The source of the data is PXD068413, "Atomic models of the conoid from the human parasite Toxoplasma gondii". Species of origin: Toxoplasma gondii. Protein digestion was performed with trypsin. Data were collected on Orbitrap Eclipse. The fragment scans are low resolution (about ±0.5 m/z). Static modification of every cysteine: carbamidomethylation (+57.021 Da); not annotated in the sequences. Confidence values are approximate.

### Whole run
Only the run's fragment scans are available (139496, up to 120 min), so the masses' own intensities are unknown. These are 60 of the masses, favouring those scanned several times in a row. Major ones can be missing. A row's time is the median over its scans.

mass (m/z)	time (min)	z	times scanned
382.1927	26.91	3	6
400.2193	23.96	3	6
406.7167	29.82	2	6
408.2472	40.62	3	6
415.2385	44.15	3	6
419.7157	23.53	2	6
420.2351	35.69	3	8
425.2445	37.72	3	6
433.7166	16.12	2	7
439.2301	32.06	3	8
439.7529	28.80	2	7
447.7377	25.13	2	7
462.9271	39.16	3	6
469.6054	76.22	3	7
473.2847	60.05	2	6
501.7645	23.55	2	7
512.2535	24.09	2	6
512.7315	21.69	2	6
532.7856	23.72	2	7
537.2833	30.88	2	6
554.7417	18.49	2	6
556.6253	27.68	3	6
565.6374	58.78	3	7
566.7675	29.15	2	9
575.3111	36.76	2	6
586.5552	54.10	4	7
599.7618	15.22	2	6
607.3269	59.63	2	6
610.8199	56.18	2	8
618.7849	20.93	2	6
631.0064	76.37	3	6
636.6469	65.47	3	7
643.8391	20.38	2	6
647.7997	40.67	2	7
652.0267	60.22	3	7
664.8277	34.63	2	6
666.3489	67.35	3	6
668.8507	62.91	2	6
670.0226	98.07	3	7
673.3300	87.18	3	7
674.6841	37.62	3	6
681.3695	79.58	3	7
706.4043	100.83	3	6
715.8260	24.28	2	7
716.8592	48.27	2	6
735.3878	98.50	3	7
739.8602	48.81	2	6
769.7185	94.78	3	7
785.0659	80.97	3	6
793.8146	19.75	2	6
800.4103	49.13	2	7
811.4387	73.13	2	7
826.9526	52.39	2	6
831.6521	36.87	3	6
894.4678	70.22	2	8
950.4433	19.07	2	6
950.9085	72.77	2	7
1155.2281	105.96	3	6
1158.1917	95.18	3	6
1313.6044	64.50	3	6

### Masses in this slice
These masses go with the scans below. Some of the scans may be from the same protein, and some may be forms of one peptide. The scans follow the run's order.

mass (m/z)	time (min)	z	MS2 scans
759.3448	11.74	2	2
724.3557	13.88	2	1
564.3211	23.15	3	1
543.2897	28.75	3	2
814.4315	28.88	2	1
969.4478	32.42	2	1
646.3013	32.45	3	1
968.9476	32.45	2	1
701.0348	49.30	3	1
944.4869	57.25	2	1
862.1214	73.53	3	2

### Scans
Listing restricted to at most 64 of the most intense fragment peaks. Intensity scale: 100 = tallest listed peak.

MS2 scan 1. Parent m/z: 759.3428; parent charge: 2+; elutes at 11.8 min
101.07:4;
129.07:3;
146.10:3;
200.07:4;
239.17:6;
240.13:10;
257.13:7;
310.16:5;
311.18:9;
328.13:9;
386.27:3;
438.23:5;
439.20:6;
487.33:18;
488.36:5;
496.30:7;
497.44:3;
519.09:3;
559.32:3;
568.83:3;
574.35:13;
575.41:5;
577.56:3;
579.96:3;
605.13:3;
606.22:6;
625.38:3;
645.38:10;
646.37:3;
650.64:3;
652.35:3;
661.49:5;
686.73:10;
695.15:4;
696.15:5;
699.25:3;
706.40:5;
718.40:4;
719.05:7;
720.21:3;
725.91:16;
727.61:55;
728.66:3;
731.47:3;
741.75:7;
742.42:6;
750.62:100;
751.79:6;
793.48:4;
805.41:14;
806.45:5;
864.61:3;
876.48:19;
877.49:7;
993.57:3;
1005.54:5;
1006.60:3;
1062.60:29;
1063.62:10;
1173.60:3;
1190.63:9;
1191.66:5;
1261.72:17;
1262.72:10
Explained peaks: {"p-H2O++": 750.62, "y10+": 1062.60, "y8+": 876.48, "y4+": 487.33, "y12+": 1261.72, "y7+": 805.41, "y5+": 574.35, "b2-NH3+": 240.13, "y12+ iso1": 1262.72, "y10+ iso1": 1063.62, "y6+": 645.38, "b3+": 328.13, "b3-NH3+": 311.18, "y11+": 1190.63, "y8+ iso1": 877.49, "b2+": 257.13, "b5-NH3+": 496.30, "b2-H2O+": 239.17, "b4-NH3+": 439.20, "y7+ iso1": 806.45, "y11+ iso1": 1191.66, "y9+": 1005.54, "y4+ iso1": 488.36, "y5+ iso1": 575.41, "b4-H2O+": 438.23, "b3-H2O+": 310.16, "a1+": 101.07, "y9+ iso1": 1006.60, "y6+ iso1": 646.37, "b6-NH3+": 625.38, "y11-NH3+": 1173.60}
Top candidate: QQAQGEACASPQSR (99%)

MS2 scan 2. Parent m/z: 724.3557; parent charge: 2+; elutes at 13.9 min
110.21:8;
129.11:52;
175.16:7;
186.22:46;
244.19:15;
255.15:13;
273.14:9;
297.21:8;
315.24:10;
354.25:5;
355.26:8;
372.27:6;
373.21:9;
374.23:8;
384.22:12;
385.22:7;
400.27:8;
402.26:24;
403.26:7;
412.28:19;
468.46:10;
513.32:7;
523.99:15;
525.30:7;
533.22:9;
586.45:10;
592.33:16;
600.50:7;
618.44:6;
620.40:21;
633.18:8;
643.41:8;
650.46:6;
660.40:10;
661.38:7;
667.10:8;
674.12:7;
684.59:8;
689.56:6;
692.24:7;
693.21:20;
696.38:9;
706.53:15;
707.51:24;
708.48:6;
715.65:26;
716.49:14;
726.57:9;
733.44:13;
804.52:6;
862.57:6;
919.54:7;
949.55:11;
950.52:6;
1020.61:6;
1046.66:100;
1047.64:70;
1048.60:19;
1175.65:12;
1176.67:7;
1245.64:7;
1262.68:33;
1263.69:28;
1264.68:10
Explained peaks: {"y10+": 1046.66, "y10+ iso1": 1047.64, "b2+": 186.22, "y12+": 1262.68, "y12+ iso1": 1263.69, "p-H2O++": 715.65, "b4+": 402.26, "y6+": 620.40, "y10++": 523.99, "y7+": 733.44, "b3-H2O+ or y2-NH3+": 255.15, "y11+": 1175.65, "b4-H2O+": 384.22, "y9+": 949.55, "b6+": 586.45, "y5+": 533.22, "b3+": 273.14, "b4+ iso1": 403.26, "y1+": 175.16, "b12+": 1176.67, "y9+ iso1": 950.52, "y8+": 862.57}
Top candidate: GKSEPSEISSSSPR (99%)

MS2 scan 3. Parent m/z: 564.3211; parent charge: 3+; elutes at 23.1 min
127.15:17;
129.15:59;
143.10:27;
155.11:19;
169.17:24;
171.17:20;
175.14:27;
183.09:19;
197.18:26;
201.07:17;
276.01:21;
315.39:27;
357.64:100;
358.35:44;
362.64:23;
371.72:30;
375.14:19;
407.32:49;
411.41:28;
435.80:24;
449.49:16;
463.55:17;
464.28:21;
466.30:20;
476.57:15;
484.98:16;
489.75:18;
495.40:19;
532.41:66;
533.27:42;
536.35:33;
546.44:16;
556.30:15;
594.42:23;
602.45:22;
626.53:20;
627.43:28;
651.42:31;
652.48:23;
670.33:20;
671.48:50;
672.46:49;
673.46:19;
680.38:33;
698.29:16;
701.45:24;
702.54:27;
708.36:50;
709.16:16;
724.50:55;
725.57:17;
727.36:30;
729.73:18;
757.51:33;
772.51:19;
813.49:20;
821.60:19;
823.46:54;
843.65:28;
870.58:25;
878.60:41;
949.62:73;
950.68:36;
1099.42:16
Explained peaks: {"y9+": 949.62, "y6+": 724.50, "b7++": 407.32, "y8+": 878.60, "y9+ iso1": 950.68, "b6++": 371.72, "y5+": 627.43, "y7++": 411.41, "y1+": 175.14, "b13++": 702.54, "b5++": 315.39, "b8+": 870.58, "b8++": 435.80, "b7+": 813.49, "y7+": 821.60, "y6+ iso1": 725.57}
Top candidate: THRHPIAGPPPELIR (99%)

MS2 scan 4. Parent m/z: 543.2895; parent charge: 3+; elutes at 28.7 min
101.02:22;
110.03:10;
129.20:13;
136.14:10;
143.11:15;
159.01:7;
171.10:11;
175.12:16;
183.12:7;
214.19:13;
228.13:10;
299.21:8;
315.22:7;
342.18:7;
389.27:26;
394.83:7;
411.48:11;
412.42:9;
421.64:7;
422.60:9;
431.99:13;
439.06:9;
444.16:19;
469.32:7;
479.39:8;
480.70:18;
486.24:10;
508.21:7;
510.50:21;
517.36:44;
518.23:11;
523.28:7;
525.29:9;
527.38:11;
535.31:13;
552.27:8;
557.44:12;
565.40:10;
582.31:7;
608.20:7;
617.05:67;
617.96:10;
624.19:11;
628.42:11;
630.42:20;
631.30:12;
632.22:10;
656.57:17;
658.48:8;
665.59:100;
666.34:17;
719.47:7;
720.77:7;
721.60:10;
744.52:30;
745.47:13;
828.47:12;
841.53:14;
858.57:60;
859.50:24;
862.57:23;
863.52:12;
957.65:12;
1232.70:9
Explained peaks: {"y13++": 665.59, "y12++": 617.05, "y8+": 862.57, "y15+++ or y10++": 510.50, "y13+++": 444.16, "y13-H2O++": 656.57, "y1+": 175.12, "a2+": 143.11, "y8++": 431.99, "y5+": 557.44, "b2+": 171.10, "b11-H2O++": 527.38, "y6+": 628.42, "y4+": 486.24, "immonium H": 110.03, "y12+": 1232.70, "b3+": 299.21, "b6+": 608.20, "y4-NH3+": 469.32}
Top candidate: VAQPPDSAPHAATLPR (99%)

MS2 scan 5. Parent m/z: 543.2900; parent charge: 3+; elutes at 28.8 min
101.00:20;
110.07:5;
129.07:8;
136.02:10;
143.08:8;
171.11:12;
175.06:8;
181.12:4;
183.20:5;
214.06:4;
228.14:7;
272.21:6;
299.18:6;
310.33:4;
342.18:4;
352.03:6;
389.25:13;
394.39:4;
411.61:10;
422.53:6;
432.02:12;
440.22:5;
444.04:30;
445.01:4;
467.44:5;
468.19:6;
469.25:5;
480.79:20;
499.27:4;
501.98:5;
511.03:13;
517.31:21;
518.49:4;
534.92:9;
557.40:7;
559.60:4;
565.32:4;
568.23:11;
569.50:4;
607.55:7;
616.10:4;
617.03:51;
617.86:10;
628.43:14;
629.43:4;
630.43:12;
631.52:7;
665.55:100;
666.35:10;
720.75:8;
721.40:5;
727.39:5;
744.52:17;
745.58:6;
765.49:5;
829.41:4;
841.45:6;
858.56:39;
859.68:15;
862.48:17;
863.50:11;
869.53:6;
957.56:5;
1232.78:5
The same precursor as scan 4 and at about the same time. Shared peaks include scan 4's y1+, y5+, y6+, y8+, y12+, y12++, y13++ and y13+++.
Explained peaks: {"y13++": 665.55, "y12++": 617.03, "y13+++": 444.04, "y14-H2O+++": 480.79, "y8+": 862.48, "y6+": 628.43, "y10++": 511.03, "b2+": 171.11, "y8++ or b9++": 432.02, "y11++": 568.23, "y12+++": 411.61, "y1+": 175.06, "a2+": 143.08, "y5+": 557.40, "b3+": 299.18, "y2+": 272.21, "y7+": 765.49, "b15++": 727.39, "immonium H": 110.07, "y12+": 1232.78, "y9++": 467.44, "y6+ iso1": 629.43}
Top candidate: VAQPPDSAPHAATLPR (99%)

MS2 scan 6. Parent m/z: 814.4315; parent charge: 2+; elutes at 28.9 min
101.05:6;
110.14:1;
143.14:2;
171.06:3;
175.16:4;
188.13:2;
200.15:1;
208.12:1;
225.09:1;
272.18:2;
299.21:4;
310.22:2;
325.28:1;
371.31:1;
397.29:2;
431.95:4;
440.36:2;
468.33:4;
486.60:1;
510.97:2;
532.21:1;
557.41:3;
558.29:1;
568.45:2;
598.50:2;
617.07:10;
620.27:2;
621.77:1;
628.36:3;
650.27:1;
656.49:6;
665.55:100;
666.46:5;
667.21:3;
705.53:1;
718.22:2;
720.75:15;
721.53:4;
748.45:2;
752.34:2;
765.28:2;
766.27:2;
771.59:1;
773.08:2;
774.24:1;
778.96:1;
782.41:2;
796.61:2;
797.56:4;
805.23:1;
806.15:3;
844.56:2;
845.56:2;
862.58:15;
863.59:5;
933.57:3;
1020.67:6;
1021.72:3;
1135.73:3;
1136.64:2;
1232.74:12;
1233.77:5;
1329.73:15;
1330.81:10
The same neutral mass as scan 5, at another charge and at about the same time. Recurring here: that scan's y2+, y5+, y6+, y8+, y10++, y12+, y12++ and y13++.
Explained peaks: {"y13++": 665.55, "y8+": 862.58, "y14-H2O++": 720.75, "y13+": 1329.73, "y12+": 1232.74, "y12++": 617.07, "y13+ iso1": 1330.81, "y13-H2O++": 656.49, "y10+": 1020.67, "y12+ iso1": 1233.77, "y8++": 431.95, "b3+": 299.21, "y4-H2O+": 468.33, "y1+": 175.16, "y6+": 628.36, "b2+": 171.06, "y5+": 557.41, "y10+ iso1": 1021.72, "y11+": 1135.73, "y9+": 933.57, "a2+": 143.14, "y8-H2O+": 844.56, "y10++": 510.97, "y2+": 272.18, "y11+ iso1": 1136.64, "immonium H": 110.14, "y5+ iso1": 558.29}
Top candidate: VAQPPDSAPHAATLPR (99%)

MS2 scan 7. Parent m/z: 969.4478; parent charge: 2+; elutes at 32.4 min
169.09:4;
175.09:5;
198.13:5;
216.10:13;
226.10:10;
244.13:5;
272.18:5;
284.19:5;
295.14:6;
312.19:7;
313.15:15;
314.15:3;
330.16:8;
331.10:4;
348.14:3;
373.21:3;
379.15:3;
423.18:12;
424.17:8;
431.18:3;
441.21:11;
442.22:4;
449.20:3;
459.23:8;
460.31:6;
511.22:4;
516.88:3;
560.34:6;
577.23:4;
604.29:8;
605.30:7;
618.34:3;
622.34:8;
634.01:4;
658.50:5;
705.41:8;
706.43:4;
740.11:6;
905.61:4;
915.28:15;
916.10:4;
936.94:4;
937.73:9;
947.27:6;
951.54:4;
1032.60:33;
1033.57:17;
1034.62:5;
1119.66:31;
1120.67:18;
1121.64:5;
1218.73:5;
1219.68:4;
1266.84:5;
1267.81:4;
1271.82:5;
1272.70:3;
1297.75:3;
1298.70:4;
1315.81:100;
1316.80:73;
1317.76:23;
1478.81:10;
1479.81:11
Explained peaks: {"y13+": 1315.81, "y13+ iso1": 1316.80, "y10+": 1032.60, "y11+": 1119.66, "y11+ iso1": 1120.67, "y10+ iso1": 1033.57, "b3-H2O+": 313.15, "a2+": 216.10, "b4-H2O+": 441.21, "y14+ iso1": 1479.81, "y14+": 1478.81, "b2-H2O+": 226.10, "y7+": 705.41, "b5+": 622.34, "b5-H2O+": 604.29, "b4+": 459.23, "y14++": 740.11, "y4+": 460.31, "y11++": 560.34, "y2+": 272.18, "b2+": 244.13, "y1+": 175.09, "y12+": 1218.73, "y13++": 658.50, "b8+": 905.61, "y13-NH3+": 1298.70, "y12+ iso1": 1219.68, "y7+ iso1": 706.43, "y6+": 618.34, "y10++": 516.88, "y13-H2O+": 1297.75, "a4+": 431.18, "y3+": 373.21}
Top candidate: ENSQYPVSPTESSASTPR with an M+1 precursor (99%)

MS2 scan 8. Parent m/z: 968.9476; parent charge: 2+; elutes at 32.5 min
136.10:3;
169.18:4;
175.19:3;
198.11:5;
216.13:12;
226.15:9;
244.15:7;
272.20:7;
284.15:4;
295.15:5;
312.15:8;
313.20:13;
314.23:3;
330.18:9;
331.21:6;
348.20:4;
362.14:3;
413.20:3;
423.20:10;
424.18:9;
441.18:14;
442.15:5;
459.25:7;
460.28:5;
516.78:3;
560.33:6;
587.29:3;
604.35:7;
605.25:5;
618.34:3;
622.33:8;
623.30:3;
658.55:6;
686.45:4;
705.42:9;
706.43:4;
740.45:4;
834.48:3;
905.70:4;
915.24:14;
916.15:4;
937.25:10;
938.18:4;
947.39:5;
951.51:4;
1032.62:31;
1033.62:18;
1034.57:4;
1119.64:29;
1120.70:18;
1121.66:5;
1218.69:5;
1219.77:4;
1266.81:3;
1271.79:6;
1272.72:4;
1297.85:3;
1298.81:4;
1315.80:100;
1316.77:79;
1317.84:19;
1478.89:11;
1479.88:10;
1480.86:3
Explained peaks: {"y13+": 1315.80, "y13+ iso1": 1316.77, "y10+": 1032.62, "y11+": 1119.64, "y11+ iso1": 1120.70, "y10+ iso1": 1033.62, "b4-H2O+": 441.18, "b3-H2O+": 313.20, "a2+": 216.13, "y14+": 1478.89, "y14+ iso1": 1479.88, "y7+": 705.42, "b2-H2O+": 226.15, "b5+": 622.33, "b5-H2O+": 604.35, "b2+": 244.15, "b4+": 459.25, "y2+": 272.20, "y13++": 658.55, "y11++": 560.33, "b3+": 331.21, "y12+": 1218.69, "y4+": 460.28, "y12+ iso1": 1219.77, "y7+ iso1": 706.43, "b5+ iso1": 623.30, "y13-H2O+": 1297.85, "y8+": 834.48, "y10++": 516.78, "y6+": 618.34, "immonium Y": 136.10, "y1+": 175.19}
Top candidate: ENSQYPVSPTESSASTPR (99%)

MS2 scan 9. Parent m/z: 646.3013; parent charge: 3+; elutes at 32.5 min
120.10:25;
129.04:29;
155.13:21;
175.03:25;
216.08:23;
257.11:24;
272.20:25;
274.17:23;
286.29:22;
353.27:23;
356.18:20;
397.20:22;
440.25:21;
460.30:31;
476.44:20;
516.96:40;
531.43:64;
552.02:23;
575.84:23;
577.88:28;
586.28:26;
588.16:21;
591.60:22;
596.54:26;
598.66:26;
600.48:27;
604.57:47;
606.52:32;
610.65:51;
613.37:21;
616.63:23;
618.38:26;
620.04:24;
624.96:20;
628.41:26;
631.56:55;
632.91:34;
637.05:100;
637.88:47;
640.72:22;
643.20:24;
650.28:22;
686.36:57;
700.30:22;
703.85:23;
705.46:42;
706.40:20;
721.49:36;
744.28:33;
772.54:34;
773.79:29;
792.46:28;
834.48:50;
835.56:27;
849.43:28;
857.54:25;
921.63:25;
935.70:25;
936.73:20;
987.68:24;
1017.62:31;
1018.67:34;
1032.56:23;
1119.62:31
The same neutral mass as scan 8, in a different charge state and at about the same time. The peaks in common include scan 8's y2+, y4+, y6+, y7+, y8+, y10+, y10++ and y11+.
Explained peaks: {"y5+": 531.43, "y8+": 834.48, "y7+": 705.46, "y10++": 516.96, "y4+": 460.30, "y11+": 1119.62, "y8+ iso1": 835.56, "y6+": 618.38, "y2+": 272.20, "y7++": 353.27, "a2+": 216.08, "b13++": 703.85, "y10+": 1032.56, "p-H2O+++": 640.72, "y7+ iso1": 706.40}
Top candidate: ENSQYPVSPTESSASTPR (99%)

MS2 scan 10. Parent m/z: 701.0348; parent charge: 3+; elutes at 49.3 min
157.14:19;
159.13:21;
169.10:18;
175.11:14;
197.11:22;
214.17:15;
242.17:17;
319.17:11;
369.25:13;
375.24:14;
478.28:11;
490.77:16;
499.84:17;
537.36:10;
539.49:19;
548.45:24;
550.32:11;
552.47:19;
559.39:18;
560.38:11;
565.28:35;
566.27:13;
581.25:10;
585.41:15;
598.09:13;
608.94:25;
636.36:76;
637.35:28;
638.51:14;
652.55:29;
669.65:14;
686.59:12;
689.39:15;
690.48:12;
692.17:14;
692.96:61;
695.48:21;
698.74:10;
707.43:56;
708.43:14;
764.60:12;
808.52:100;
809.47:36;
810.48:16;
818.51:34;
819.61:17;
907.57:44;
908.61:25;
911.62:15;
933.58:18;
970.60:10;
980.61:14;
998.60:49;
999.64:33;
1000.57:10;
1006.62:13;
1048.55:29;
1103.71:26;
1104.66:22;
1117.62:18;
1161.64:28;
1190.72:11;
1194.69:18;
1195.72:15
Explained peaks: {"y8+": 808.52, "y6+": 636.36, "y7+": 707.43, "b10+": 998.60, "y9+": 907.57, "y8+ iso1": 809.47, "y5+": 565.28, "b10+ iso1": 999.64, "y6+ iso1": 637.35, "y11+": 1103.71, "y9+ iso1": 908.61, "b11++": 548.45, "y11+ iso1": 1104.66, "b7+": 695.48, "b11-H2O++": 539.49, "y11++": 552.47, "y1-H2O+": 157.14, "b12+": 1194.69, "b10++": 499.84, "b9+": 911.62, "b12+ iso1": 1195.72, "b2+": 214.17, "y7+ iso1": 708.43, "b10-H2O+": 980.61, "y1+": 175.11, "y10+": 1006.62, "y5+ iso1": 566.27, "b12++": 598.09, "b8-H2O+": 764.60, "y12+": 1190.72, "y4+": 478.28, "b5+": 537.36}
Top candidate: GRLPLSASESPVVTAASSSER (99%)

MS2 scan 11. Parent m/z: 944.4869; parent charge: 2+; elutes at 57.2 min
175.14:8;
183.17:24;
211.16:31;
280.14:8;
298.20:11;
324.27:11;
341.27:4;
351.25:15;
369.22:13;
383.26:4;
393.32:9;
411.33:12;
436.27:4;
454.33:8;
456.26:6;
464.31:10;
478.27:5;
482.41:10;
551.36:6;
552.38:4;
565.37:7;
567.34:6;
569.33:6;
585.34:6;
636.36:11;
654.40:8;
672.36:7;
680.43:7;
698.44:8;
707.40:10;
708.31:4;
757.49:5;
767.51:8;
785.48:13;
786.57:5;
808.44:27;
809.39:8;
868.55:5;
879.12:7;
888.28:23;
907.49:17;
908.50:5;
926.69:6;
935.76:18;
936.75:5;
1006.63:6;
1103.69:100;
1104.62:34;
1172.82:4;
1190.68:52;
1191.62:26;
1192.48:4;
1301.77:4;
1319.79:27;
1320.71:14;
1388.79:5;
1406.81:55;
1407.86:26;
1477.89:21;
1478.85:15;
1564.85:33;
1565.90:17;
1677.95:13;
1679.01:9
Compared with scan 10, this peptide measures about 213.12 Da lighter. The peaks in common include that scan's y5+, y6+, y7+, y8+, y9+, y10+, y11+ and y12+. Moved by the same mass: that scan's b5+ to 324.27 (b3+ here), b7+ to 482.41 (b5+ here), b9+ to 698.44 (b7+ here), b10+ to 785.48 (b8+ here).
Explained peaks: {"y11+": 1103.69, "y14+": 1406.81, "y12+": 1190.68, "y11+ iso1": 1104.62, "y16+": 1564.85, "b2+": 211.16, "y8+": 808.44, "y13+": 1319.79, "y14+ iso1": 1407.86, "y12+ iso1": 1191.62, "a2+": 183.17, "y18++": 888.28, "y15+": 1477.89, "p-H2O++": 935.76, "y9+": 907.49, "y16+ iso1": 1565.90, "y15+ iso1": 1478.85, "y13+ iso1": 1320.71, "b8+": 785.48, "y17+": 1677.95, "b4+": 411.33, "b3+": 324.27, "y6+": 636.36, "y7+": 707.40, "b5+": 482.41, "b5-H2O+": 464.31, "b4-H2O+": 393.32, "y17+ iso1": 1679.01, "y1+": 175.14, "b8-H2O+": 767.51, "b7+": 698.44, "y8+ iso1": 809.39, "y5+": 565.37, "b7-H2O+": 680.43, "y18-H2O++": 879.12, "b6-H2O+": 551.36, "y10+": 1006.63, "b6+": 569.33, "a8+": 757.49, "b8+ iso1": 786.57, "y9+ iso1": 908.50, "y14-H2O+": 1388.79, "y4+": 478.27, "y7+ iso1": 708.31, "a4+": 383.26, "y13-H2O+": 1301.77}
Top candidate: LPLSASESPVVTAASSSER (99%)

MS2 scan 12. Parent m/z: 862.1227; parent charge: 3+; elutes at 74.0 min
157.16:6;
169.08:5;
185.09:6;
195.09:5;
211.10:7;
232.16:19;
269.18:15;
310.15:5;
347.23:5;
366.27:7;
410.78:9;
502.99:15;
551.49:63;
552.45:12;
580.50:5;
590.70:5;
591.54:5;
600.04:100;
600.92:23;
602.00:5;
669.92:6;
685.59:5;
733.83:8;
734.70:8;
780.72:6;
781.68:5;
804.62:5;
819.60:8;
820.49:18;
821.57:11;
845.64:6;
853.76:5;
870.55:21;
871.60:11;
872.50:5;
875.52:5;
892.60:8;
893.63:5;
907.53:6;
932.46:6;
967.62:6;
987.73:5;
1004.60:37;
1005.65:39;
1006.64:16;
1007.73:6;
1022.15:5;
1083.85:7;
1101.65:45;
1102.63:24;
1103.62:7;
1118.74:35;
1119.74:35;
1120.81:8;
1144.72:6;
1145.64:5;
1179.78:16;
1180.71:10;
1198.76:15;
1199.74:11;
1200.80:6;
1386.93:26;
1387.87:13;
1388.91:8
Explained peaks: {"y11++": 600.04, "y10++": 551.49, "y10+": 1101.65, "b10+": 1005.65, "y9+": 1004.60, "b22++": 1119.74, "b11+": 1118.74, "b14+": 1386.93, "y10+ iso1": 1102.63, "y2+": 232.16, "y7+": 820.49, "b10+ iso1": 1006.64, "y9++": 502.99, "y11+": 1198.76, "b14+ iso1": 1387.87, "y7++": 410.78, "b9+": 892.60, "y1-H2O+": 157.16, "y8+": 907.53, "b9+ iso1": 893.63, "y3+": 347.23, "b10-H2O+": 987.73}
Top candidate: VSSPVLTHALLPGNPPPSPYNVN(+0.98)GR (95%)

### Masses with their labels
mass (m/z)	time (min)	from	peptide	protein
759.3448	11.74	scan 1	QQAQGEACASPQSR	CDPK6
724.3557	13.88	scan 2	GKSEPSEISSSSPR	CDPK6
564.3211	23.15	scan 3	THRHPIAGPPPELIR	CDPK6
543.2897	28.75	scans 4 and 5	VAQPPDSAPHAATLPR	CDPK6
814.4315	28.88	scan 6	VAQPPDSAPHAATLPR	CDPK6
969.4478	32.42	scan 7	ENSQYPVSPTESSASTPR with an M+1 precursor	CDPK6
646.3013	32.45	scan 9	ENSQYPVSPTESSASTPR	CDPK6
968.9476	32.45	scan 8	ENSQYPVSPTESSASTPR	CDPK6
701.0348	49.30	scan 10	GRLPLSASESPVVTAASSSER	CDPK6
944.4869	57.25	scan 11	LPLSASESPVVTAASSSER	CDPK6
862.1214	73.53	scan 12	VSSPVLTHALLPGNPPPSPYNVN(+0.98)GR	CDPK6

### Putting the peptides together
- Scans 1, 2, 3, 4, 5, 6, 7, 8, 9, 10, 11 and 12: 8 peptides of non-specific serine/threonine protein kinase (CDPK6, S8EQY1). These scans cover residues 607-631, 651-664, 726-746, 780-811, 819-834 and 900-914 of its 1477 residues.